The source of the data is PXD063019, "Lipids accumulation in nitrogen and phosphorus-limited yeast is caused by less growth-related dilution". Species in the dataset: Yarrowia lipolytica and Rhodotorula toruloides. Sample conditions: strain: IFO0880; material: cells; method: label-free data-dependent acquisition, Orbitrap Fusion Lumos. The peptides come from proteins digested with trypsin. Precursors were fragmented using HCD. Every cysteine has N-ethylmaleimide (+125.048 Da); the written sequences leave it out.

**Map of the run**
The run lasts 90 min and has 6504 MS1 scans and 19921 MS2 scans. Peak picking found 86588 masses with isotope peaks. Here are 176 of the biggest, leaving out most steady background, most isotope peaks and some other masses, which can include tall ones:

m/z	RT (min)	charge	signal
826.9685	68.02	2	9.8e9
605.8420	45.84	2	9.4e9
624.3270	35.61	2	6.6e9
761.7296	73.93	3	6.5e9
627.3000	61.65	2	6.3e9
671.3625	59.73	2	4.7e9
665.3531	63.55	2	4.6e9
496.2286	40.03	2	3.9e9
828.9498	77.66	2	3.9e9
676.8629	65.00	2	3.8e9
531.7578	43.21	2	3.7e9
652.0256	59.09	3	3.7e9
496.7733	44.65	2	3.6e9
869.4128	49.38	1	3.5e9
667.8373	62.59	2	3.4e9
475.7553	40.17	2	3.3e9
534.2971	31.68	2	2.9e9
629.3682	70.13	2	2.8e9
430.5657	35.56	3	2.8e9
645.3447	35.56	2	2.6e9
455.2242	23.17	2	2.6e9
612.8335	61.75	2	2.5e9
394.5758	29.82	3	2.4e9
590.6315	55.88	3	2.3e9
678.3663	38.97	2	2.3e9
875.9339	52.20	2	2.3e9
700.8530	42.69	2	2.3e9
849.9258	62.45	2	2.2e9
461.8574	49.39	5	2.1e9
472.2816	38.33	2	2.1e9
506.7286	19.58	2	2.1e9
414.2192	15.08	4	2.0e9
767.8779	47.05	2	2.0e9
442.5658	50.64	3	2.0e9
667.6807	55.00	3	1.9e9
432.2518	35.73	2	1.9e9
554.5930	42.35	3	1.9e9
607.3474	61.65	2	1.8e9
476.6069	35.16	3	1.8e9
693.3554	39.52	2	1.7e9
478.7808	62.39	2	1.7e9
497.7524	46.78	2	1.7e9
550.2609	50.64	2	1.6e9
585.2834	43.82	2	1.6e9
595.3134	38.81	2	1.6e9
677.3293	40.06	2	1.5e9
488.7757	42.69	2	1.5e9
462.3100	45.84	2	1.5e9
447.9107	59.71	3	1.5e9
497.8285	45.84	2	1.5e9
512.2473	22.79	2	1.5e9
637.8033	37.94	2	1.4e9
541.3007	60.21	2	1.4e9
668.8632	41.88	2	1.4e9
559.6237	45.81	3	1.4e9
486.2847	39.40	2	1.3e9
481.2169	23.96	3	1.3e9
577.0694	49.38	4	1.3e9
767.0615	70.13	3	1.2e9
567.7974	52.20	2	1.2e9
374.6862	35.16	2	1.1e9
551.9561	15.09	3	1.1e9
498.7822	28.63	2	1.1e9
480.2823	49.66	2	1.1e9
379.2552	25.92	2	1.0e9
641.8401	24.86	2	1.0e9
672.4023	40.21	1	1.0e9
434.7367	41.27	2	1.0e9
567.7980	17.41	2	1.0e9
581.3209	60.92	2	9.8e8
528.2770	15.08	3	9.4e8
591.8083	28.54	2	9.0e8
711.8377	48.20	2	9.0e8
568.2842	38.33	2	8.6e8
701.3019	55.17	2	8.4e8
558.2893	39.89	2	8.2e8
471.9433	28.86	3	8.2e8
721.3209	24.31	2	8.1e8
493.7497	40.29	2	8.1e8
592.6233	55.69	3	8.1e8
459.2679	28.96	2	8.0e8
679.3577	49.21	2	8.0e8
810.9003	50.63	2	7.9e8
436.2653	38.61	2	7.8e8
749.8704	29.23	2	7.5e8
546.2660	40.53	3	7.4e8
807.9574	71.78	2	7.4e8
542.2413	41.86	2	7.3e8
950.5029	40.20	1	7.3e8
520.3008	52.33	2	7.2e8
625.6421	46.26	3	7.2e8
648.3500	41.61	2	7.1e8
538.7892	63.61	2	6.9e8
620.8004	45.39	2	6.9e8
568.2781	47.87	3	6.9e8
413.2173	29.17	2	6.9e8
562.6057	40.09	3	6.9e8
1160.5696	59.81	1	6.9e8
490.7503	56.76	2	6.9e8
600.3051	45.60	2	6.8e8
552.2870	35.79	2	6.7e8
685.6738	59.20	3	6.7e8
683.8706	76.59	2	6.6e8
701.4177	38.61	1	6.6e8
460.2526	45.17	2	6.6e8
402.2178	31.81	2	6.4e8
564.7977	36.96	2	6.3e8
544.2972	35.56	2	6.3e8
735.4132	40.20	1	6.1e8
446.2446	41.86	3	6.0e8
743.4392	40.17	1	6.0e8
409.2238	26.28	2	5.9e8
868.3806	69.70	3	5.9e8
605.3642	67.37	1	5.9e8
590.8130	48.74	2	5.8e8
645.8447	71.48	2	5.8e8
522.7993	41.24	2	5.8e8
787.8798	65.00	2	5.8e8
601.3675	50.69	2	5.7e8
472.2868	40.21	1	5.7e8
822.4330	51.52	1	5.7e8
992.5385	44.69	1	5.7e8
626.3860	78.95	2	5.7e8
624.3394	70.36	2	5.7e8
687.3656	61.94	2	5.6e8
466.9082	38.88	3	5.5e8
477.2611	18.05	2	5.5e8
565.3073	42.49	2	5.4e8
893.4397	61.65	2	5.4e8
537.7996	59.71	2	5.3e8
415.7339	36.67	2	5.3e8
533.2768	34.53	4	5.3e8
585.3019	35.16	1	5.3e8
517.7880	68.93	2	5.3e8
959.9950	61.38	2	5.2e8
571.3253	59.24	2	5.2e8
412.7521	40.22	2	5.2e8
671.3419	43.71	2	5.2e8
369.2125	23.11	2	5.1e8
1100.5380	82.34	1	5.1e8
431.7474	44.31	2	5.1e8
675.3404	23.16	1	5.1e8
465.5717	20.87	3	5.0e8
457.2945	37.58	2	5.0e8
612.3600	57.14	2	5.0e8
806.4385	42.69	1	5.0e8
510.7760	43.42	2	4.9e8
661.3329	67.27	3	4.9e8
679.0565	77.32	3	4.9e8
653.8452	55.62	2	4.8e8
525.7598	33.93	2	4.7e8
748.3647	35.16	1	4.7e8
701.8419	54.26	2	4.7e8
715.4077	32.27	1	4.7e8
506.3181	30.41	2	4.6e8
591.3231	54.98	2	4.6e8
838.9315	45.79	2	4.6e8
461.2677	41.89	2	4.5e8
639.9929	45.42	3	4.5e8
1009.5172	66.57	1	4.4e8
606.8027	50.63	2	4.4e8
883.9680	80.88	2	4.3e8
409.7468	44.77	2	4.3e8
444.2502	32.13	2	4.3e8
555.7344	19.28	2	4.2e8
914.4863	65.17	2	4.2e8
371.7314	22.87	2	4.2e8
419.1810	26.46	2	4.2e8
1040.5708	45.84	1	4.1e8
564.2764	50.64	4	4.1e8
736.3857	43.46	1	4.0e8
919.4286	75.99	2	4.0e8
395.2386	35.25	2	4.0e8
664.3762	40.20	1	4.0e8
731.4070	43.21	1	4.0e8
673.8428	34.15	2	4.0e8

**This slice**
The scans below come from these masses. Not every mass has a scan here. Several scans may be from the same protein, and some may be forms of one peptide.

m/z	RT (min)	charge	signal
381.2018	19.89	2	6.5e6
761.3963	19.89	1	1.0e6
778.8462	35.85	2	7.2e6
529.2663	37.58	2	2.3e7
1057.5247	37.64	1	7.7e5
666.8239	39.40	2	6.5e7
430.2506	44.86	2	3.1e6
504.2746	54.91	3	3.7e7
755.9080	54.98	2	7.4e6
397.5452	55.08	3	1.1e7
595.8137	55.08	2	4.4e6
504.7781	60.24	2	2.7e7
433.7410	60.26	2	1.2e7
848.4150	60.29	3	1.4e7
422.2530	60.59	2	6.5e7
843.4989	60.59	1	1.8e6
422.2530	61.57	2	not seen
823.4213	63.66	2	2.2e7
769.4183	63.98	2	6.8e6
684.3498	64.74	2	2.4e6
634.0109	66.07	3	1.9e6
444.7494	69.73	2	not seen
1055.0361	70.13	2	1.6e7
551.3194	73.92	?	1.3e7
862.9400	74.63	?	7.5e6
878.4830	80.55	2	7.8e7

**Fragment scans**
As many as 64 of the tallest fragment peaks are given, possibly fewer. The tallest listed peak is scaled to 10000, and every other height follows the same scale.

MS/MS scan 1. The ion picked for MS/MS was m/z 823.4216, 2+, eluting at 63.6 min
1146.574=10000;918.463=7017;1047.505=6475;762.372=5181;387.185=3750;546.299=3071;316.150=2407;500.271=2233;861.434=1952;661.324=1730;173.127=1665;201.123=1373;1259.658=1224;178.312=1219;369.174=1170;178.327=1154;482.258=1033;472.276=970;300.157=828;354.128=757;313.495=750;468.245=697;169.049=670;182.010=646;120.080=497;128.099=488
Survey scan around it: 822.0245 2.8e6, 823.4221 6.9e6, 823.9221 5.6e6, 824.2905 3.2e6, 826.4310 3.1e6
What each peak is: {"y(5)": 546.299, "y(6)": 661.324, "y(7)": 762.372, "y(8)": 861.434, "y(9)": 918.463, "y(10)": 1047.505, "y(11)": 1146.574, "y(12)": 1259.658, "b(2)": 201.123, "b(3)": 316.150, "b(4)": 387.185, "b(5)": 500.271, "b(4)-H2O": 369.174, "b(5)-H2O": 482.258, "a(2)": 173.127, "a(5)": 472.276, "internal LDA": 300.157}
Candidate sequences:
#1 SLDAIVEGVTN(+0.98)GSQVR (0.99)
Source protein: BY PROTMAP: gi|472586165|gb|EMS23693.1| transcription factor (Snd1/p100) [Rhodosporidium toruloides NP11] gi|647397749|emb|CDR40985.1| RHTO0S05e10352g1_1 [Rhodosporidium toruloides] (FGENESH: predicted gene_12.290, A0A0K3CKV6)

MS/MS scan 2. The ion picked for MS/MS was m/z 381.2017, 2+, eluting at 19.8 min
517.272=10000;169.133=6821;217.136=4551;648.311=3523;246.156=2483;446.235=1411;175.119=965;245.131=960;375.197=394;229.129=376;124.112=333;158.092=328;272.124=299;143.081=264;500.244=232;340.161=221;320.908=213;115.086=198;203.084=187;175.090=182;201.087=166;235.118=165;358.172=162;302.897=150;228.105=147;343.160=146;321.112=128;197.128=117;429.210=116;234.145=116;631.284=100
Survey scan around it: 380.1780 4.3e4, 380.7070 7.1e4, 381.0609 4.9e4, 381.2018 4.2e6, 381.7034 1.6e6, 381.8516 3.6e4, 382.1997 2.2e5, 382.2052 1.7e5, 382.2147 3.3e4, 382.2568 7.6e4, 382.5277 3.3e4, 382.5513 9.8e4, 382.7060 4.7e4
What each peak is: {"y(1)": 175.119, "y(2)": 246.156, "y(3)": 375.197, "y(4)": 446.235, "y(5)": 517.272, "y(6)": 648.311, "b(2)": 245.131, "y(1)-NH3": 158.092, "y(2)-NH3": 229.129, "y(3)-NH3": 358.172, "y(4)-NH3": 429.210, "y(5)-NH3": 500.244, "y(6)-NH3": 631.284, "a(2)": 217.136, "internal AA-CO": 115.086, "internal AA": 143.081, "internal MA-CO": 175.090, "internal AE": 201.087, "internal MA": 203.084, "internal AAE": 272.124, "internal AAEA": 343.160}
Candidate sequences:
#1 LMAAEAR (0.99)
Source protein: BY PROTMAP: gi|472586165|gb|EMS23693.1| transcription factor (Snd1/p100) [Rhodosporidium toruloides NP11] gi|647397749|emb|CDR40985.1| RHTO0S05e10352g1_1 [Rhodosporidium toruloides] (FGENESH: predicted gene_12.290, A0A0K3CKV6)

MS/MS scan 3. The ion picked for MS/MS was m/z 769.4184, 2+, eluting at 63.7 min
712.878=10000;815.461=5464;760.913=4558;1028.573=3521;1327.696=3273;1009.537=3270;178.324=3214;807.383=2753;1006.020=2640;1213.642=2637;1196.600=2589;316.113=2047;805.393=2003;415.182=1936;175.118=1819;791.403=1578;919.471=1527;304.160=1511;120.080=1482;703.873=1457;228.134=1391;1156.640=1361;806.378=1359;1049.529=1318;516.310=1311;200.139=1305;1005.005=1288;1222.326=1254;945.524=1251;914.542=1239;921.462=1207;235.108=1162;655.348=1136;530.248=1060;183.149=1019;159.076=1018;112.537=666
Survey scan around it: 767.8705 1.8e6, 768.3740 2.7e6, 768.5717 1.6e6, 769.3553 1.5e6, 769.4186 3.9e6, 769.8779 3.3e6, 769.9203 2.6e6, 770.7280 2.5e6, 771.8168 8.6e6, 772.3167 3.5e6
What each peak is: {"y(1)": 175.118, "y(2)": 304.160, "y(4)": 516.310, "y(7)": 815.461, "y(8)": 914.542, "y(9)": 1028.573, "y(10)": 1156.640, "y(11)": 1213.642, "y(12)": 1327.696, "y(13)^2+": 712.878, "y(12)-H2O^2+": 655.348, "y(13)-H2O^2+": 703.873, "a(2)": 183.149, "precursor-NH3^2+": 760.913}
Candidate sequences:
#1 LPNGQNVAEVLVER (0.99)
Source protein: BY PROTMAP: gi|472586165|gb|EMS23693.1| transcription factor (Snd1/p100) [Rhodosporidium toruloides NP11] gi|647397749|emb|CDR40985.1| RHTO0S05e10352g1_1 [Rhodosporidium toruloides] (FGENESH: predicted gene_12.290, A0A0K3CKV6)

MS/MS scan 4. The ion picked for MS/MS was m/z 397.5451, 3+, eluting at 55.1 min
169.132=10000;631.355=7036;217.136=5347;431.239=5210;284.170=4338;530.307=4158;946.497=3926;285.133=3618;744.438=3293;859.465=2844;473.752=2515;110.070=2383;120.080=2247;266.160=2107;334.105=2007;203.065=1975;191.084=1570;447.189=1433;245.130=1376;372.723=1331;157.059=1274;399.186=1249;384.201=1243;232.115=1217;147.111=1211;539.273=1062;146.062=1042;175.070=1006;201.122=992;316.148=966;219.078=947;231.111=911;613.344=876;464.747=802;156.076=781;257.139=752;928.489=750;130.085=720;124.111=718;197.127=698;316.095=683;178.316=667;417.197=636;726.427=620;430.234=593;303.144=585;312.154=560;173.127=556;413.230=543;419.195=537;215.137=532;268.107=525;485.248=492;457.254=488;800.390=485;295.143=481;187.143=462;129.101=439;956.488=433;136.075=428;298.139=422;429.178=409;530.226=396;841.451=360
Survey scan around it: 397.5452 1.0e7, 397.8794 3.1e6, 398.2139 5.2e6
What each peak is: {"y(1)": 147.111, "y(2)": 284.170, "y(3)": 431.239, "y(4)": 530.307, "y(5)": 631.355, "y(6)": 744.438, "y(6)^2+": 372.723, "y(7)": 859.465, "y(7)^2+": 430.234, "y(8)": 946.497, "y(8)^2+": 473.752, "y(9)^2+": 539.273, "b(2)": 245.130, "b(4)": 447.189, "y(1)-H2O": 129.101, "y(1)-NH3": 130.085, "y(2)-H2O": 266.160, "y(3)-H2O": 413.230, "y(5)-H2O": 613.344, "y(6)-H2O": 726.427, "y(7)-H2O": 841.451, "y(8)-H2O": 928.489, "y(8)-H2O^2+": 464.747, "b(4)-H2O": 429.178, "a(2)": 217.136, "a(4)": 419.195, "internal TV-CO": 173.127, "internal SD-CO": 175.070, "internal LT-CO": 187.143, "internal MS-CO": 191.084, "internal LT-H2O": 197.127, "internal TV": 201.122, "internal SD": 203.065, "internal LT": 215.137, "internal MS": 219.078, "internal FH-CO": 257.139, "internal FH": 285.133, "internal SDL-H2O": 298.139, "internal MSD-H2O": 316.095, "internal SDL": 316.148, "internal MSD": 334.105, "internal VFH": 384.201, "internal SDLT": 417.197, "internal TVFH": 485.248, "H immonium": 110.070, "F immonium": 120.080}
Candidate sequences:
#1 LMSDLTVFHK (0.99)
Source protein: BY PROTMAP: gi|472586165|gb|EMS23693.1| transcription factor (Snd1/p100) [Rhodosporidium toruloides NP11] gi|647397749|emb|CDR40985.1| RHTO0S05e10352g1_1 [Rhodosporidium toruloides] (FGENESH: predicted gene_12.290, A0A0K3CKV6)

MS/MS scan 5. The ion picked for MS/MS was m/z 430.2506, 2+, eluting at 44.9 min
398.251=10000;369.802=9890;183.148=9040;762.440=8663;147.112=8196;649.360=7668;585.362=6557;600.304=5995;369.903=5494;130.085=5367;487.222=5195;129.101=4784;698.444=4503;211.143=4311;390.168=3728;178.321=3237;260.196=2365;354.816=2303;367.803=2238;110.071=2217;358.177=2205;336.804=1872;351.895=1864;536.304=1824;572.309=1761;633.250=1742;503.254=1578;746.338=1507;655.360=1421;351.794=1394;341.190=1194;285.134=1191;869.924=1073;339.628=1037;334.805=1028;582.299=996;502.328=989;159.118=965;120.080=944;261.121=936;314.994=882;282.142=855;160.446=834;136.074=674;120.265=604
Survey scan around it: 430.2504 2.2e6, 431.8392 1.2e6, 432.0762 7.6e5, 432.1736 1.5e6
What each peak is: {"y(1)": 147.112, "y(2)": 260.196, "y(4)": 502.328, "y(5)": 649.360, "y(6)": 762.440, "b(2)": 211.143, "b(3)": 358.177, "b(4)": 487.222, "b(5)": 600.304, "y(1)-H2O": 129.101, "y(1)-NH3": 130.085, "y(5)-CH4SO": 585.362, "y(6)-CH4SO": 698.444, "b(5)-CH4SO": 536.304, "b(5)-H2O": 582.299, "a(2)": 183.148, "a(5)": 572.309, "precursor-CH4SO^2+": 398.251, "internal LM(+15.99)E": 390.168, "internal LM(+15.99)EL": 503.254}
Candidate sequences:
#1 PLM(+15.99)ELIK (0.99)
Source protein: BY PROTMAP: gi|472586035|gb|EMS23577.1| nuclear GTP-binding protein [Rhodosporidium toruloides NP11] gi|647395562|emb|CDR37075.1| RHTO0S02e10440g1_1 [Rhodosporidium toruloides] (FGENESH: predicted gene_1.121, A0A0K3C720)

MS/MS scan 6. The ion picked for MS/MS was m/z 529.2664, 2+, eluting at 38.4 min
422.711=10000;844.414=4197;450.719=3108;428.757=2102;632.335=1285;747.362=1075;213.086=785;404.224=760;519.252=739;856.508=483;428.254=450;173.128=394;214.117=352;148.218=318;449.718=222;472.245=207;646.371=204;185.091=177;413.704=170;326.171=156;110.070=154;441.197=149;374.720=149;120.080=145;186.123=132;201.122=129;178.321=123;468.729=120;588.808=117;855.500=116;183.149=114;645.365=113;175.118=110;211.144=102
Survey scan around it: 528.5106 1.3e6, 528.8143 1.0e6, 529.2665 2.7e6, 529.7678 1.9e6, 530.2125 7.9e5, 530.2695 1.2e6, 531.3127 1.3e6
What each peak is: {"y(1)": 175.118, "y(4)": 404.224, "y(5)": 519.252, "y(6)": 632.335, "y(7)": 747.362, "y(8)": 844.414, "y(8)^2+": 422.711, "y(9)^2+": 472.245, "b(3)": 214.117, "y(8)-H2O^2+": 413.704, "a(3)": 186.123, "internal PD-CO": 185.091, "internal PD": 213.086, "internal PDL": 326.171, "internal PDLD": 441.197}
Candidate sequences:
#1 GGVPDLDGTAR (0.99)
Source protein: BY PROTMAP: gi|472586035|gb|EMS23577.1| nuclear GTP-binding protein [Rhodosporidium toruloides NP11] gi|647395562|emb|CDR37075.1| RHTO0S02e10440g1_1 [Rhodosporidium toruloides] (FGENESH: predicted gene_1.121, A0A0K3C720)

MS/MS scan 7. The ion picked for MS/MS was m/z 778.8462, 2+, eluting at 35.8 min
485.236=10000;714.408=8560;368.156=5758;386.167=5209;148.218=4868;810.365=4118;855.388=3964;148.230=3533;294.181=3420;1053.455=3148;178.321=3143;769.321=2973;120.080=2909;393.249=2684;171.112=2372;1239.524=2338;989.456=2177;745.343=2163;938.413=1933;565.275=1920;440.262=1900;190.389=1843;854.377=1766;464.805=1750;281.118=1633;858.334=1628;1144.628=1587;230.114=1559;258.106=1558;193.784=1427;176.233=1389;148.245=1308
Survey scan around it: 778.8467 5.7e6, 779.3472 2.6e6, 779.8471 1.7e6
What each peak is: {"y(8)": 810.365, "y(10)": 938.413, "y(11)": 1053.455, "y(13)": 1239.524, "b(2)": 171.112, "y(11)-CH4SO": 989.456, "F immonium": 120.080}
Candidate sequences:
#1 VAFGEDGAGSSVGEM(+15.99)K (0.90)
Source protein: BY PROTMAP: gi|472586035|gb|EMS23577.1| nuclear GTP-binding protein [Rhodosporidium toruloides NP11] gi|647395562|emb|CDR37075.1| RHTO0S02e10440g1_1 [Rhodosporidium toruloides] (FGENESH: predicted gene_1.121, A0A0K3C720)

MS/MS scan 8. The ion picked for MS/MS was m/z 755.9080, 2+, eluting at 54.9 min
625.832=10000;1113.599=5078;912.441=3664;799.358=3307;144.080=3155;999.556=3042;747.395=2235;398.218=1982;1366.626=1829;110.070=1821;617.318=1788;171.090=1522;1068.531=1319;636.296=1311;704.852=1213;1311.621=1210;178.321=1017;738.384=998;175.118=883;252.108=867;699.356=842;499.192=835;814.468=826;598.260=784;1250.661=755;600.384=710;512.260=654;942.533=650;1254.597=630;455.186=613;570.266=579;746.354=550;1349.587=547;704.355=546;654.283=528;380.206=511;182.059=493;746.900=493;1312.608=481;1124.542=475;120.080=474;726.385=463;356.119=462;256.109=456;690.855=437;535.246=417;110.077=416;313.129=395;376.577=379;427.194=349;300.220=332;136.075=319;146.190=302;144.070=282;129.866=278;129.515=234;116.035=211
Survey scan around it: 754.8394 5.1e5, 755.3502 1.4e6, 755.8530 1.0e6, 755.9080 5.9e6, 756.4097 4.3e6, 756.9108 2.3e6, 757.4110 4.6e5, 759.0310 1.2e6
What each peak is: {"y(1)": 175.118, "y(6)": 600.384, "y(8)": 814.468, "y(9)": 942.533, "y(10)": 999.556, "y(11)": 1113.599, "y(12)": 1250.661, "y(12)^2+": 625.832, "b(3)": 398.218, "b(4)": 512.260, "b(11)": 1124.542, "y(12)-NH3^2+": 617.318, "y(13)-NH3^2+": 690.855, "b(3)-H2O": 380.206, "precursor-H2O^2+": 746.900, "precursor-NH3^2+": 747.395, "internal HN": 252.108, "H immonium": 110.070, "F immonium": 120.080}
Candidate sequences:
#1 LFHNGQDVAAALVR (0.99)
Source protein: BY PROTMAP: gi|472586165|gb|EMS23693.1| transcription factor (Snd1/p100) [Rhodosporidium toruloides NP11] gi|647397749|emb|CDR40985.1| RHTO0S05e10352g1_1 [Rhodosporidium toruloides] (FGENESH: predicted gene_12.290, A0A0K3CKV6)

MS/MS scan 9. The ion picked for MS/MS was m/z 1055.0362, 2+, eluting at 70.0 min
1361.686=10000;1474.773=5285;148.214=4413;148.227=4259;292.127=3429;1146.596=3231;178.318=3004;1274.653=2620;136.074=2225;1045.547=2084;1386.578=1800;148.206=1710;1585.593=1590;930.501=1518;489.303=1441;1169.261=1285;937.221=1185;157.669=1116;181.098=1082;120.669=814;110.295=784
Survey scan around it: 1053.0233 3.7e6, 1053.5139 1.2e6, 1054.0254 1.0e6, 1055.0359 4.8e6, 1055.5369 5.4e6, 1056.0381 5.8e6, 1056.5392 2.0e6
What each peak is: {"y(4)": 489.303, "y(9)": 1045.547, "y(10)": 1146.596, "y(11)": 1274.653, "y(12)": 1361.686, "y(13)": 1474.773, "b(2)": 292.127, "Y immonium": 136.074}
Candidate sequences:
#1 YQETLLSQTDAQLETLQK (0.90)
Source protein: BY PROTMAP: gi|342319356|gb|EGU11305.1| polyketide synthase [Rhodotorula glutinis ATCC 204091] (FGENESH: predicted gene_1.270, A0A0K3C4A0)

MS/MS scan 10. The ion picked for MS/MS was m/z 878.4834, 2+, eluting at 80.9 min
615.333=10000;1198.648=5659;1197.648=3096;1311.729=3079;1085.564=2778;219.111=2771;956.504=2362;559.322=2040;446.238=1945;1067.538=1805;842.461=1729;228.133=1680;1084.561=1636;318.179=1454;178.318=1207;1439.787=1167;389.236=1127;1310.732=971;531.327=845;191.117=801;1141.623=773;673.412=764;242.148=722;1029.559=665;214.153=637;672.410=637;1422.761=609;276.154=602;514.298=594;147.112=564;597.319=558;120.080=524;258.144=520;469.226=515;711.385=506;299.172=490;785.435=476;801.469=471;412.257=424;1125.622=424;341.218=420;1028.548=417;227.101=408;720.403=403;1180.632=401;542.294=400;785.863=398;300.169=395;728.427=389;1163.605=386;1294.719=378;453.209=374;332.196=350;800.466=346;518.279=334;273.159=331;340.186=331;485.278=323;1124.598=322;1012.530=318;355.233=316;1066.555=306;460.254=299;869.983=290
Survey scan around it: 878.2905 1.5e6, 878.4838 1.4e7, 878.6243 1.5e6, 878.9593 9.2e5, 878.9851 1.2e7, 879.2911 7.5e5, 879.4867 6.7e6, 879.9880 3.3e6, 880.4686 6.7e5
What each peak is: {"y(1)": 147.112, "y(2)": 276.154, "y(3)": 389.236, "y(4)": 518.279, "y(5)": 615.333, "y(6)": 728.427, "y(7)": 785.435, "y(8)": 842.461, "y(9)": 956.504, "y(10)": 1084.561, "y(11)": 1197.648, "y(12)": 1310.732, "b(2)": 219.111, "b(3)": 318.179, "b(4)": 446.238, "b(5)": 559.322, "b(6)": 672.410, "b(7)": 800.466, "b(10)": 1028.548, "b(11)": 1141.623, "y(2)-H2O": 258.144, "y(5)-H2O": 597.319, "y(6)-NH3": 711.385, "y(10)-H2O": 1066.555, "y(10)-NH3": 1067.538, "y(11)-NH3": 1180.632, "b(3)-H2O": 300.169, "b(5)-NH3": 542.294, "b(11)-NH3": 1124.598, "a(2)": 191.117, "a(5)": 531.327, "precursor-NH3^2+": 869.983, "internal QI-CO": 214.153, "internal PE": 227.101, "internal VQ": 228.133, "internal QI": 242.148, "internal AVQ": 299.172, "internal IPE": 340.186, "internal VQI": 341.218, "internal QIL": 355.233, "internal AVQI": 412.257, "internal PELE": 469.226, "F immonium": 120.080}
Candidate sequences:
#1 FAVQILQNGGIPELEK (0.99)
Source protein: BY PROTMAP: gi|472586165|gb|EMS23693.1| transcription factor (Snd1/p100) [Rhodosporidium toruloides NP11] gi|647397749|emb|CDR40985.1| RHTO0S05e10352g1_1 [Rhodosporidium toruloides] (FGENESH: predicted gene_12.290, A0A0K3CKV6)

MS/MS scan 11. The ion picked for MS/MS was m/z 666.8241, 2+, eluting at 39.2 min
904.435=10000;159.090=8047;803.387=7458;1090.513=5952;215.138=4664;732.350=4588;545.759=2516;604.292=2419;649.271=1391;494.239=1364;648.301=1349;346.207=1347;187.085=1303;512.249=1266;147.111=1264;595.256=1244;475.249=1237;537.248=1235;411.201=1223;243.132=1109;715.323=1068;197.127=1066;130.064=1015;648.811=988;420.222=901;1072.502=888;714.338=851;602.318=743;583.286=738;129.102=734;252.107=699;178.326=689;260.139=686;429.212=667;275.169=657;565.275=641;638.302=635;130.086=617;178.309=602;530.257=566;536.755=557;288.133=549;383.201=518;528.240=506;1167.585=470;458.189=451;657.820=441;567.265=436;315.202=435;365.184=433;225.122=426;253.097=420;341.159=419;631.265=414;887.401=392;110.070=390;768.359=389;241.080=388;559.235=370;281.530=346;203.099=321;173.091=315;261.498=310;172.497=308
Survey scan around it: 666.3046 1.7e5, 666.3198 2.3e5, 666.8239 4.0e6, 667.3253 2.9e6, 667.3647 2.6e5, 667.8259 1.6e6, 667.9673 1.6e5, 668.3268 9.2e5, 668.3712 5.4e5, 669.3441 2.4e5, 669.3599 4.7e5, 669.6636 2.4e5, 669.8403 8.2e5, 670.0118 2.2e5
What each peak is: {"y(1)": 147.111, "y(2)": 275.169, "y(3)": 346.207, "y(4)": 475.249, "y(5)": 604.292, "y(6)": 732.350, "y(7)": 803.387, "y(8)": 904.435, "y(9)": 1090.513, "y(9)^2+": 545.759, "b(2)": 243.132, "b(3)": 429.212, "b(4)": 530.257, "y(1)-H2O": 129.102, "y(1)-NH3": 130.086, "y(6)-H2O": 714.338, "y(6)-NH3": 715.323, "y(8)-NH3": 887.401, "y(9)-H2O": 1072.502, "y(9)-H2O^2+": 536.755, "y(9)-NH3^2+": 537.248, "b(2)-H2O": 225.122, "b(3)-H2O": 411.201, "b(4)-H2O": 512.249, "b(5)-H2O": 583.286, "a(2)": 215.138, "precursor-H2O^2+": 657.820, "internal TA": 173.091, "internal WT-CO": 260.139, "internal WT": 288.133, "internal AQEE": 458.189, "W immonium": 159.090}
Candidate sequences:
#1 ELWTAQEEAQK (0.99)
Source protein: BY PROTMAP: gi|472586165|gb|EMS23693.1| transcription factor (Snd1/p100) [Rhodosporidium toruloides NP11] gi|647397749|emb|CDR40985.1| RHTO0S05e10352g1_1 [Rhodosporidium toruloides] (FGENESH: predicted gene_12.290, A0A0K3CKV6)

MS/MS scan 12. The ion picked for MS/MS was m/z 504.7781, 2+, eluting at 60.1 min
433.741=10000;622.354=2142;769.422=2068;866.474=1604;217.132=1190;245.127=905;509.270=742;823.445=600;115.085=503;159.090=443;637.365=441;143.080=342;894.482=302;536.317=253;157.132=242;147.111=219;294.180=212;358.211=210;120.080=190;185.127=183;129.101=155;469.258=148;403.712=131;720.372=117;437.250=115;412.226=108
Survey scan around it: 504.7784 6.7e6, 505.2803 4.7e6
What each peak is: {"y(1)": 147.111, "y(2)": 294.180, "y(4)": 509.270, "y(5)": 622.354, "y(6)": 769.422, "y(7)": 866.474, "y(7)^2+": 433.741, "y(8)^2+": 469.258, "b(2)": 143.080, "y(1)-H2O": 129.101, "a(2)": 115.085, "internal PF-CO": 217.132, "internal PF": 245.127, "internal PFL": 358.211, "internal PFLSQF": 720.372, "F immonium": 120.080}
Candidate sequences:
#1 AAPFLSQFK (0.99)
Source protein: BY PROTMAP: gi|472586165|gb|EMS23693.1| transcription factor (Snd1/p100) [Rhodosporidium toruloides NP11] gi|647397749|emb|CDR40985.1| RHTO0S05e10352g1_1 [Rhodosporidium toruloides] (FGENESH: predicted gene_12.290, A0A0K3CKV6)

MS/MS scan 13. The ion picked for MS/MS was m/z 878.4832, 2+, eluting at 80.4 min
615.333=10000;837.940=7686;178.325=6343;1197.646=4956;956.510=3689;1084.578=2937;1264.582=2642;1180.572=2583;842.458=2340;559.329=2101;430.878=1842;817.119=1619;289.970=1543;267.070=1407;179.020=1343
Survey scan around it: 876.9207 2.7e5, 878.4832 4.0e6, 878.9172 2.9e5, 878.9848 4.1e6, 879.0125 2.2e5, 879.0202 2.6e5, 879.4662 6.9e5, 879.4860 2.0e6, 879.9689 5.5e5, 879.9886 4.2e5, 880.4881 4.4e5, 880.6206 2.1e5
The same precursor as scan 10. Shared peaks include that scan's b(5), y(5), y(8), y(9), y(10) and y(11).
What each peak is: {"y(5)": 615.333, "y(8)": 842.458, "y(9)": 956.510, "y(10)": 1084.578, "y(11)": 1197.646, "b(5)": 559.329}
Candidate sequences:
#1 FAVQILQNGGIPELEK (0.90)
Source protein: BY PROTMAP: gi|472586165|gb|EMS23693.1| transcription factor (Snd1/p100) [Rhodosporidium toruloides NP11] gi|647397749|emb|CDR40985.1| RHTO0S05e10352g1_1 [Rhodosporidium toruloides] (FGENESH: predicted gene_12.290, A0A0K3CKV6)

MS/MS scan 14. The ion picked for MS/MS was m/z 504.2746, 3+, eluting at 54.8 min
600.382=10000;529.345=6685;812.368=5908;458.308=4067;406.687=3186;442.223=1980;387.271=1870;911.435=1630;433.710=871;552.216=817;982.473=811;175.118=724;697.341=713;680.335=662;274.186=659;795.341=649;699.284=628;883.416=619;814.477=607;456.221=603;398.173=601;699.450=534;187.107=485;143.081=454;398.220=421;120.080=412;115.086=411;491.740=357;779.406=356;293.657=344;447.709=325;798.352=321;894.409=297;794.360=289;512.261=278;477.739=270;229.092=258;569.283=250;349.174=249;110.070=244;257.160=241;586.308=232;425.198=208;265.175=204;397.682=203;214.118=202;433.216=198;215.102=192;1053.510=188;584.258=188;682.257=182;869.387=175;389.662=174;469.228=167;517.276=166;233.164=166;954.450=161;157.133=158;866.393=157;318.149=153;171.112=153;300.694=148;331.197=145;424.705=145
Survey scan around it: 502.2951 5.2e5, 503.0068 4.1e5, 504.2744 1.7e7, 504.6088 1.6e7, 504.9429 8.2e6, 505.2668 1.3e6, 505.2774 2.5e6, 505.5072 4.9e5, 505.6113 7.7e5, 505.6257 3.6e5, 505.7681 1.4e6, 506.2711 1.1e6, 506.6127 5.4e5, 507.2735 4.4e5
Same neutral mass as scan 8, at another charge and at about the same time. Recurring here: scan 8's b(3), b(4), y(1), y(6) and y(8).
What each peak is: {"y(1)": 175.118, "y(2)": 274.186, "y(3)": 387.271, "y(4)": 458.308, "y(5)": 529.345, "y(5)^2+": 265.175, "y(6)": 600.382, "y(6)^2+": 300.694, "y(7)": 699.450, "y(8)": 814.477, "b(3)": 398.220, "b(4)": 512.261, "b(5)": 569.283, "b(6)": 697.341, "b(6)^2+": 349.174, "b(7)": 812.368, "b(7)^2+": 406.687, "b(8)": 911.435, "b(8)^2+": 456.221, "b(9)": 982.473, "b(9)^2+": 491.740, "b(10)": 1053.510, "y(2)-NH3": 257.160, "b(7)-H2O": 794.360, "b(7)-NH3": 795.341, "b(7)-H2O^2+": 397.682, "b(7)-NH3^2+": 398.173, "b(8)-NH3": 894.409, "b(8)-NH3^2+": 447.709, "a(2)": 233.164, "internal AA-CO": 115.086, "internal AA": 143.081, "internal VA": 171.112, "internal DV-CO": 187.107, "internal AAA": 214.118, "internal DV": 215.102, "H immonium": 110.070, "F immonium": 120.080}
Candidate sequences:
#1 LFHNGQDVAAALVR (0.99)
Source protein: BY PROTMAP: gi|472586165|gb|EMS23693.1| transcription factor (Snd1/p100) [Rhodosporidium toruloides NP11] gi|647397749|emb|CDR40985.1| RHTO0S05e10352g1_1 [Rhodosporidium toruloides] (FGENESH: predicted gene_12.290, A0A0K3CKV6)

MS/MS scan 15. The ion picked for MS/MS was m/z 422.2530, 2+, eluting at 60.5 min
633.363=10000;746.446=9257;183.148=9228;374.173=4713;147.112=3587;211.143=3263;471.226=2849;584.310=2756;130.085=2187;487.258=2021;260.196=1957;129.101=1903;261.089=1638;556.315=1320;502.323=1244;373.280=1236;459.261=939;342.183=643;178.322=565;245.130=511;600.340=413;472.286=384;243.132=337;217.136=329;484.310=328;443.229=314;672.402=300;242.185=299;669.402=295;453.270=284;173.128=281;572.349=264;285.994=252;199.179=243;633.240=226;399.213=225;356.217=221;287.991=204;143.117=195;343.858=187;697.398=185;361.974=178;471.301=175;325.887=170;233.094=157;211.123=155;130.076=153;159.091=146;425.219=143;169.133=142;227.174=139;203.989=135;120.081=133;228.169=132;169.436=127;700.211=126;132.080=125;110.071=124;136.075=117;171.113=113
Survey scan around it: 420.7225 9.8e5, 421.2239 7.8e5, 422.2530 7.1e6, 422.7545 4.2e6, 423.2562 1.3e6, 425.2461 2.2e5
Relative to scan 5, the neutral mass is about 16.00 Da lighter. Recurring here: scan 5's b(2), y(1), y(2) and y(4). Shifted by that mass: that scan's b(3) to 342.183, b(4) to 471.226, b(5) to 584.310, y(5) to 633.363, y(6) to 746.446.
What each peak is: {"y(1)": 147.112, "y(2)": 260.196, "y(3)": 373.280, "y(4)": 502.323, "y(5)": 633.363, "y(6)": 746.446, "b(2)": 211.143, "b(3)": 342.183, "b(4)": 471.226, "b(5)": 584.310, "b(6)": 697.398, "y(1)-H2O": 129.101, "y(1)-NH3": 130.085, "y(2)-H2O": 242.185, "y(4)-H2O": 484.310, "a(2)": 183.148, "a(4)": 443.229, "a(5)": 556.315, "a(6)": 669.402, "internal LI-CO": 199.179, "internal LM-CO": 217.136, "internal LI": 227.174, "internal ME-CO": 233.094, "internal EL": 243.132, "internal LM": 245.130, "internal ME": 261.089, "internal ELI": 356.217, "internal LME": 374.173, "internal LMEL": 487.258}
Candidate sequences:
#1 PLMELIK (0.99)
Source protein: BY PROTMAP: gi|472586035|gb|EMS23577.1| nuclear GTP-binding protein [Rhodosporidium toruloides NP11] gi|647395562|emb|CDR37075.1| RHTO0S02e10440g1_1 [Rhodosporidium toruloides] (FGENESH: predicted gene_1.121, A0A0K3C720)

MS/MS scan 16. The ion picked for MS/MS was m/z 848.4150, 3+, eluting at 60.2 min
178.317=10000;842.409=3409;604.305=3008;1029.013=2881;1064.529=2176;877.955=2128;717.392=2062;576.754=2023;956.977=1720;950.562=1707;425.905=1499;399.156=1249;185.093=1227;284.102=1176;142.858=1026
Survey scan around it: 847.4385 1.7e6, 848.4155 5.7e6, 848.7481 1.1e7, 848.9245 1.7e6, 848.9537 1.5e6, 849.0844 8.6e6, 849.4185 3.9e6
What each peak is: {"y(6)": 604.305, "y(7)": 717.392, "y(16)^2+": 877.955, "y(18)^2+": 956.977, "y(20)^2+": 1029.013, "y(21)^2+": 1064.529, "b(4)-NH3": 399.156, "precursor-H2O^3+": 842.409, "internal SP": 185.093}
Candidate sequences:
#1 QTDAASGASPVYAHEDLLLPSSTGR (0.90)
Source protein: Protoheme IX farnesyltransferase, mitochondrial (FGENESH: predicted gene_15.41, A0A0K3CML4)

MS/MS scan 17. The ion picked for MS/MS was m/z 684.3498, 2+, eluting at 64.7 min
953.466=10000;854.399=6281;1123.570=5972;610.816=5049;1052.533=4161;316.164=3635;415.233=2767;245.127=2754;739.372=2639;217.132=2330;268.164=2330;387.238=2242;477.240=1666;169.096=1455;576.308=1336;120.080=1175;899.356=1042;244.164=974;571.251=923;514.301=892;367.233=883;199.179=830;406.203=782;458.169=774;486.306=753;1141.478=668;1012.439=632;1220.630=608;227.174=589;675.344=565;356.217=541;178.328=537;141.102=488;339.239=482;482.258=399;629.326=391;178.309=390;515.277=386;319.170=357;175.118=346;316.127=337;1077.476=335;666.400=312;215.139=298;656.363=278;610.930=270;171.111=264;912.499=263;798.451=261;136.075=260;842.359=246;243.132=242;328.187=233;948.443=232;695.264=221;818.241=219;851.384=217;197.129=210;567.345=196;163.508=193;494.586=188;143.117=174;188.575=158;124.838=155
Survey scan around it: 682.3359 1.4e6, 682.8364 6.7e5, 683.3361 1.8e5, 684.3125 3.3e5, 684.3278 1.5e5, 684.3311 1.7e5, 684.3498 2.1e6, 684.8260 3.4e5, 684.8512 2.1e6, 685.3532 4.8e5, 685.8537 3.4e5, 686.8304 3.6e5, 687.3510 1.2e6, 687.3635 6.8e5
What each peak is: {"y(1)": 175.118, "y(3)": 319.170, "y(4)": 406.203, "y(5)": 477.240, "y(6)": 576.308, "y(7)": 739.372, "y(8)": 854.399, "y(9)": 953.466, "y(10)": 1052.533, "y(11)": 1123.570, "y(12)": 1220.630, "y(12)^2+": 610.816, "b(2)": 245.127, "b(3)": 316.164, "b(4)": 415.233, "b(5)": 514.301, "b(6)": 629.326, "a(2)": 217.132, "a(4)": 387.238, "a(5)": 486.306, "precursor-H2O^2+": 675.344, "internal PA-CO": 141.102, "internal AV-CO": 143.117, "internal PA": 169.096, "internal AV": 171.111, "internal PAV": 268.164, "internal PAVV": 367.233, "internal PAVVD": 482.258, "F immonium": 120.080, "Y immonium": 136.075}
Candidate sequences:
#1 FPAVVDYVASGSR (0.99)
Source protein: BY PROTMAP: gi|472586165|gb|EMS23693.1| transcription factor (Snd1/p100) [Rhodosporidium toruloides NP11] gi|647397749|emb|CDR40985.1| RHTO0S05e10352g1_1 [Rhodosporidium toruloides] (FGENESH: predicted gene_12.290, A0A0K3CKV6)

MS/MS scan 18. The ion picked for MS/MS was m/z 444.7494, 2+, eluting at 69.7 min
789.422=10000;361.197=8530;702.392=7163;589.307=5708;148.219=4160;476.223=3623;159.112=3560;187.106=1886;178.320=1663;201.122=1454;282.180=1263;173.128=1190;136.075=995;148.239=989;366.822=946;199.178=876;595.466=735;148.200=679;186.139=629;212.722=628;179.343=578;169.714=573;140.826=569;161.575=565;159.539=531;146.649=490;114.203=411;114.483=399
What each peak is: {"y(2)": 361.197, "y(3)": 476.223, "y(4)": 589.307, "y(5)": 702.392, "y(6)": 789.422, "b(2)": 187.106, "b(3)-H2O": 282.180, "a(2)": 159.112, "internal SL-CO": 173.128, "internal SL": 201.122}
Candidate sequences:
#1 VSLLDWR (0.99)
Source protein: BY PROTMAP: gi|472586165|gb|EMS23693.1| transcription factor (Snd1/p100) [Rhodosporidium toruloides NP11] gi|647397749|emb|CDR40985.1| RHTO0S05e10352g1_1 [Rhodosporidium toruloides] (FGENESH: predicted gene_12.290, A0A0K3CKV6)

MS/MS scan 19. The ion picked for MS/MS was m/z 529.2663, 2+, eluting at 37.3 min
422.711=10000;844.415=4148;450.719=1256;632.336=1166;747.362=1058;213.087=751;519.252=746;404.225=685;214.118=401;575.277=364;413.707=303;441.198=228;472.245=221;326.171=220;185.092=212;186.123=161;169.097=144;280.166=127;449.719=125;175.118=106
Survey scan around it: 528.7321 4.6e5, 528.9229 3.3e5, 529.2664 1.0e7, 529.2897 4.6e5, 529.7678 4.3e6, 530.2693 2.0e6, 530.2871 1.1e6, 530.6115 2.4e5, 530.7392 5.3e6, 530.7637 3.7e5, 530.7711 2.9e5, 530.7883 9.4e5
The same precursor as scan 6. The peaks in common include that scan's y(1), y(4), y(5), y(6), y(7), y(8), y(8)^2+ and y(9)^2+.
What each peak is: {"y(1)": 175.118, "y(4)": 404.225, "y(5)": 519.252, "y(6)": 632.336, "y(7)": 747.362, "y(8)": 844.415, "y(8)^2+": 422.711, "y(9)^2+": 472.245, "b(3)": 214.118, "y(8)-H2O^2+": 413.707, "a(3)": 186.123, "internal PD-CO": 185.092, "internal PD": 213.087, "internal PDL": 326.171, "internal PDLD": 441.198}
Candidate sequences:
#1 GGVPDLDGTAR (0.99)
Source protein: BY PROTMAP: gi|472586035|gb|EMS23577.1| nuclear GTP-binding protein [Rhodosporidium toruloides NP11] gi|647395562|emb|CDR37075.1| RHTO0S02e10440g1_1 [Rhodosporidium toruloides] (FGENESH: predicted gene_1.121, A0A0K3C720)

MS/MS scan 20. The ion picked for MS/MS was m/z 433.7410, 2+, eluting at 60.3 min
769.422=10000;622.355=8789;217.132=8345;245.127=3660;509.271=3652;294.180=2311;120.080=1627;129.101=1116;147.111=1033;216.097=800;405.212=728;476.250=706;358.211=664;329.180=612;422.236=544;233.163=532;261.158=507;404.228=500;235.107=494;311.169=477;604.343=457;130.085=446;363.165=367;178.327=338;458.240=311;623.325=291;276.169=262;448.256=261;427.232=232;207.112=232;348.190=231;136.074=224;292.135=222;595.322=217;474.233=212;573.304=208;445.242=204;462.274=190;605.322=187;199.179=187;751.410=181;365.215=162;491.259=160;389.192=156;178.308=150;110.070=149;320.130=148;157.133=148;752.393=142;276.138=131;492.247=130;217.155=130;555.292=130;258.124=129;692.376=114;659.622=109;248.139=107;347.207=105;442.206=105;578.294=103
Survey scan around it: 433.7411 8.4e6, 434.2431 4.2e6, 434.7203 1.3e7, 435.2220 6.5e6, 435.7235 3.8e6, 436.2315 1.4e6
Relative to scan 12, the neutral mass is about 142.07 Da lighter. The two peak together, so the shorter may have broken off the longer in the ion source. Shared peaks include scan 12's y(1), y(2), y(4), y(5) and y(6).
What each peak is: {"y(1)": 147.111, "y(2)": 294.180, "y(3)": 422.236, "y(4)": 509.271, "y(5)": 622.355, "y(6)": 769.422, "b(2)": 245.127, "b(3)": 358.211, "b(4)": 445.242, "b(5)": 573.304, "y(1)-H2O": 129.101, "y(1)-NH3": 130.085, "y(2)-H2O": 276.169, "y(3)-H2O": 404.228, "y(3)-NH3": 405.212, "y(4)-H2O": 491.259, "y(4)-NH3": 492.247, "y(5)-H2O": 604.343, "y(5)-NH3": 605.322, "y(6)-H2O": 751.410, "y(6)-NH3": 752.393, "b(4)-H2O": 427.232, "b(5)-H2O": 555.292, "a(2)": 217.132, "internal SQ": 216.097, "internal FL-CO": 233.163, "internal FL": 261.158, "internal LSQ-H2O": 311.169, "internal LSQ": 329.180, "internal FLS": 348.190, "internal SQF": 363.165, "internal FLSQ": 476.250, "F immonium": 120.080}
Candidate sequences:
#1 PFLSQFK (0.99)
Source protein: BY PROTMAP: gi|472586165|gb|EMS23693.1| transcription factor (Snd1/p100) [Rhodosporidium toruloides NP11] gi|647397749|emb|CDR40985.1| RHTO0S05e10352g1_1 [Rhodosporidium toruloides] (FGENESH: predicted gene_12.290, A0A0K3CKV6)

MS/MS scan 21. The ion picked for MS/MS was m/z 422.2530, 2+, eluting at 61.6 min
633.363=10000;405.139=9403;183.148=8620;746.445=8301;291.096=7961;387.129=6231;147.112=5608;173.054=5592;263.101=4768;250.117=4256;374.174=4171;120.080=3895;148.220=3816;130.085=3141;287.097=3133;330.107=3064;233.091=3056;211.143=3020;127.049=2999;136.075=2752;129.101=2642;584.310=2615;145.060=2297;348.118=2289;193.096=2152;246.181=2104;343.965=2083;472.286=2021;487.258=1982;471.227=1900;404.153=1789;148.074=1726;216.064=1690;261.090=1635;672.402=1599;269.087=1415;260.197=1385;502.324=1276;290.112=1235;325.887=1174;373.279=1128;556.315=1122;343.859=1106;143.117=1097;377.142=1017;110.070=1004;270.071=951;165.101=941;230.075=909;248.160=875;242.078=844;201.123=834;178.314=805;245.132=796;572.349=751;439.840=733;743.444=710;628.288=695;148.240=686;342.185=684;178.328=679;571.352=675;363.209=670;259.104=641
The same precursor as scan 15. Shared peaks include that scan's b(4), b(5), y(1), y(2), y(3), y(4), y(5) and y(6).
What each peak is: {"y(1)": 147.112, "y(2)": 260.197, "y(3)": 373.279, "y(4)": 502.324, "y(5)": 633.363, "y(6)": 746.445, "b(2)": 211.143, "b(3)": 342.185, "b(4)": 471.227, "b(5)": 584.310, "y(1)-H2O": 129.101, "y(1)-NH3": 130.085, "a(2)": 183.148, "a(5)": 556.315, "internal LME": 374.174, "internal LMEL": 487.258}
Candidate sequences:
#1 PLMELIK (0.99)
Source protein: BY PROTMAP: gi|472586035|gb|EMS23577.1| nuclear GTP-binding protein [Rhodosporidium toruloides NP11] gi|647395562|emb|CDR37075.1| RHTO0S02e10440g1_1 [Rhodosporidium toruloides] (FGENESH: predicted gene_1.121, A0A0K3C720)

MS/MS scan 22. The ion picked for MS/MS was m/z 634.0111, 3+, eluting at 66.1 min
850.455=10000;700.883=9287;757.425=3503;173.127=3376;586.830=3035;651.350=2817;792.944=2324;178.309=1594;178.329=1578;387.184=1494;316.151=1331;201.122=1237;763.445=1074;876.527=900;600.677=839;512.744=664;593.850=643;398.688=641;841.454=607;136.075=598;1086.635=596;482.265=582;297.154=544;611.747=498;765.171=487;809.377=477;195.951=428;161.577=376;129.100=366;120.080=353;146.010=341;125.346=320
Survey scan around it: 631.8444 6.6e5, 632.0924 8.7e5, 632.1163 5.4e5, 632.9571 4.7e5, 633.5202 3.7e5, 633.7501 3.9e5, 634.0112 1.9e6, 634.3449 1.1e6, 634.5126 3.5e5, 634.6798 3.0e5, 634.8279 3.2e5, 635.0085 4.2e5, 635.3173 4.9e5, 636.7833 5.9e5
Compared with scan 1, this peptide measures about 254.18 Da heavier. The peaks in common include that scan's b(2), b(3) and b(4).
What each peak is: {"y(11)^2+": 586.830, "y(12)^2+": 651.350, "y(13)^2+": 700.883, "y(14)^2+": 757.425, "y(15)^2+": 792.944, "y(16)^2+": 850.455, "b(2)": 201.122, "b(3)": 316.151, "b(4)": 387.184, "y(16)-H2O^2+": 841.454, "b(5)-H2O": 482.265, "a(2)": 173.127}
Candidate sequences:
#1 SLDAIVEGVTNGSQVRVR (0.90)
Source protein: BY PROTMAP: gi|472586165|gb|EMS23693.1| transcription factor (Snd1/p100) [Rhodosporidium toruloides NP11] gi|647397749|emb|CDR40985.1| RHTO0S05e10352g1_1 [Rhodosporidium toruloides] (FGENESH: predicted gene_12.290, A0A0K3CKV6)

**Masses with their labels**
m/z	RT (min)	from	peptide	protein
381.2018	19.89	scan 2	LMAAEAR	BY PROTMAP: gi|472586165|gb|EMS23693.1| transcription factor (Snd1/p100) [Rhodosporidium toruloides NP11] gi|647397749|emb|CDR40985.1| RHTO0S05e10352g1_1 [Rhodosporidium toruloides] (A0A0K3CKV6)
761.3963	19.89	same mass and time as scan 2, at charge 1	LMAAEAR	BY PROTMAP: gi|472586165|gb|EMS23693.1| transcription factor (Snd1/p100) [Rhodosporidium toruloides NP11] gi|647397749|emb|CDR40985.1| RHTO0S05e10352g1_1 [Rhodosporidium toruloides] (A0A0K3CKV6)
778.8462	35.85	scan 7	VAFGEDGAGSSVGEM(+15.99)K	BY PROTMAP: gi|472586035|gb|EMS23577.1| nuclear GTP-binding protein [Rhodosporidium toruloides NP11] gi|647395562|emb|CDR37075.1| RHTO0S02e10440g1_1 [Rhodosporidium toruloides] (A0A0K3C720)
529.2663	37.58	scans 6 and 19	GGVPDLDGTAR	BY PROTMAP: gi|472586035|gb|EMS23577.1| nuclear GTP-binding protein [Rhodosporidium toruloides NP11] gi|647395562|emb|CDR37075.1| RHTO0S02e10440g1_1 [Rhodosporidium toruloides] (A0A0K3C720)
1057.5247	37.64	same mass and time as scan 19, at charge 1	GGVPDLDGTAR	BY PROTMAP: gi|472586035|gb|EMS23577.1| nuclear GTP-binding protein [Rhodosporidium toruloides NP11] gi|647395562|emb|CDR37075.1| RHTO0S02e10440g1_1 [Rhodosporidium toruloides] (A0A0K3C720)
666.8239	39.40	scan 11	ELWTAQEEAQK	BY PROTMAP: gi|472586165|gb|EMS23693.1| transcription factor (Snd1/p100) [Rhodosporidium toruloides NP11] gi|647397749|emb|CDR40985.1| RHTO0S05e10352g1_1 [Rhodosporidium toruloides] (A0A0K3CKV6)
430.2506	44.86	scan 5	PLM(+15.99)ELIK	BY PROTMAP: gi|472586035|gb|EMS23577.1| nuclear GTP-binding protein [Rhodosporidium toruloides NP11] gi|647395562|emb|CDR37075.1| RHTO0S02e10440g1_1 [Rhodosporidium toruloides] (A0A0K3C720)
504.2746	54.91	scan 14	LFHNGQDVAAALVR	BY PROTMAP: gi|472586165|gb|EMS23693.1| transcription factor (Snd1/p100) [Rhodosporidium toruloides NP11] gi|647397749|emb|CDR40985.1| RHTO0S05e10352g1_1 [Rhodosporidium toruloides] (A0A0K3CKV6)
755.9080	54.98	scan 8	LFHNGQDVAAALVR	BY PROTMAP: gi|472586165|gb|EMS23693.1| transcription factor (Snd1/p100) [Rhodosporidium toruloides NP11] gi|647397749|emb|CDR40985.1| RHTO0S05e10352g1_1 [Rhodosporidium toruloides] (A0A0K3CKV6)
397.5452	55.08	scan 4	LMSDLTVFHK	BY PROTMAP: gi|472586165|gb|EMS23693.1| transcription factor (Snd1/p100) [Rhodosporidium toruloides NP11] gi|647397749|emb|CDR40985.1| RHTO0S05e10352g1_1 [Rhodosporidium toruloides] (A0A0K3CKV6)
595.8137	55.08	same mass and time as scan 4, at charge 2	LMSDLTVFHK	BY PROTMAP: gi|472586165|gb|EMS23693.1| transcription factor (Snd1/p100) [Rhodosporidium toruloides NP11] gi|647397749|emb|CDR40985.1| RHTO0S05e10352g1_1 [Rhodosporidium toruloides] (A0A0K3CKV6)
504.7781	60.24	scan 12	AAPFLSQFK	BY PROTMAP: gi|472586165|gb|EMS23693.1| transcription factor (Snd1/p100) [Rhodosporidium toruloides NP11] gi|647397749|emb|CDR40985.1| RHTO0S05e10352g1_1 [Rhodosporidium toruloides] (A0A0K3CKV6)
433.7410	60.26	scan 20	PFLSQFK	BY PROTMAP: gi|472586165|gb|EMS23693.1| transcription factor (Snd1/p100) [Rhodosporidium toruloides NP11] gi|647397749|emb|CDR40985.1| RHTO0S05e10352g1_1 [Rhodosporidium toruloides] (A0A0K3CKV6)
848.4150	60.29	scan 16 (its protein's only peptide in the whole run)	QTDAASGASPVYAHEDLLLPSSTGR	Protoheme IX farnesyltransferase, mitochondrial (A0A0K3CML4) (rests on one peptide)
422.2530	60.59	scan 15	PLMELIK	BY PROTMAP: gi|472586035|gb|EMS23577.1| nuclear GTP-binding protein [Rhodosporidium toruloides NP11] gi|647395562|emb|CDR37075.1| RHTO0S02e10440g1_1 [Rhodosporidium toruloides] (A0A0K3C720)
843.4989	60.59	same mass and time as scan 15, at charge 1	PLMELIK	BY PROTMAP: gi|472586035|gb|EMS23577.1| nuclear GTP-binding protein [Rhodosporidium toruloides NP11] gi|647395562|emb|CDR37075.1| RHTO0S02e10440g1_1 [Rhodosporidium toruloides] (A0A0K3C720)
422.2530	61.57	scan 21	PLMELIK	BY PROTMAP: gi|472586035|gb|EMS23577.1| nuclear GTP-binding protein [Rhodosporidium toruloides NP11] gi|647395562|emb|CDR37075.1| RHTO0S02e10440g1_1 [Rhodosporidium toruloides] (A0A0K3C720)
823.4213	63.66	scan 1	SLDAIVEGVTN(+0.98)GSQVR	BY PROTMAP: gi|472586165|gb|EMS23693.1| transcription factor (Snd1/p100) [Rhodosporidium toruloides NP11] gi|647397749|emb|CDR40985.1| RHTO0S05e10352g1_1 [Rhodosporidium toruloides] (A0A0K3CKV6)
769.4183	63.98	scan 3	LPNGQNVAEVLVER	BY PROTMAP: gi|472586165|gb|EMS23693.1| transcription factor (Snd1/p100) [Rhodosporidium toruloides NP11] gi|647397749|emb|CDR40985.1| RHTO0S05e10352g1_1 [Rhodosporidium toruloides] (A0A0K3CKV6)
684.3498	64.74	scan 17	FPAVVDYVASGSR	BY PROTMAP: gi|472586165|gb|EMS23693.1| transcription factor (Snd1/p100) [Rhodosporidium toruloides NP11] gi|647397749|emb|CDR40985.1| RHTO0S05e10352g1_1 [Rhodosporidium toruloides] (A0A0K3CKV6)
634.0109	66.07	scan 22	SLDAIVEGVTNGSQVRVR	BY PROTMAP: gi|472586165|gb|EMS23693.1| transcription factor (Snd1/p100) [Rhodosporidium toruloides NP11] gi|647397749|emb|CDR40985.1| RHTO0S05e10352g1_1 [Rhodosporidium toruloides] (A0A0K3CKV6)
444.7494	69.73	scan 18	VSLLDWR	BY PROTMAP: gi|472586165|gb|EMS23693.1| transcription factor (Snd1/p100) [Rhodosporidium toruloides NP11] gi|647397749|emb|CDR40985.1| RHTO0S05e10352g1_1 [Rhodosporidium toruloides] (A0A0K3CKV6)
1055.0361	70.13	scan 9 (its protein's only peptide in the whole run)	YQETLLSQTDAQLETLQK	BY PROTMAP: gi|342319356|gb|EGU11305.1| polyketide synthase [Rhodotorula glutinis ATCC 204091] (A0A0K3C4A0) (rests on one peptide)
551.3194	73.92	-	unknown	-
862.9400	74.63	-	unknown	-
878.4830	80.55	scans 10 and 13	FAVQILQNGGIPELEK	BY PROTMAP: gi|472586165|gb|EMS23693.1| transcription factor (Snd1/p100) [Rhodosporidium toruloides NP11] gi|647397749|emb|CDR40985.1| RHTO0S05e10352g1_1 [Rhodosporidium toruloides] (A0A0K3CKV6)

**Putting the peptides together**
- Scans 1, 2, 3, 4, 8, 10, 11, 12, 13, 14, 17, 18, 20 and 22: 12 peptides of BY PROTMAP: gi|472586165|gb|EMS23693.1| transcription factor (Snd1/p100) [Rhodosporidium toruloides NP11] gi|647397749|emb|CDR40985.1| RHTO0S05e10352g1_1 [Rhodosporidium toruloides] (FGENESH: predicted gene_12.290, A0A0K3CKV6). These scans cover residues 196-213, 464-477, 499-505, 534-542, 547-559, 628-641, 655-665, 718-743 and 825-831 of its 935 residues.
- Scans 5, 6, 7, 15, 19 and 21: 3 peptides of BY PROTMAP: gi|472586035|gb|EMS23577.1| nuclear GTP-binding protein [Rhodosporidium toruloides NP11] gi|647395562|emb|CDR37075.1| RHTO0S02e10440g1_1 [Rhodosporidium toruloides] (FGENESH: predicted gene_1.121, A0A0K3C720). These scans cover residues 242-248, 396-406 and 476-491 of its 727 residues.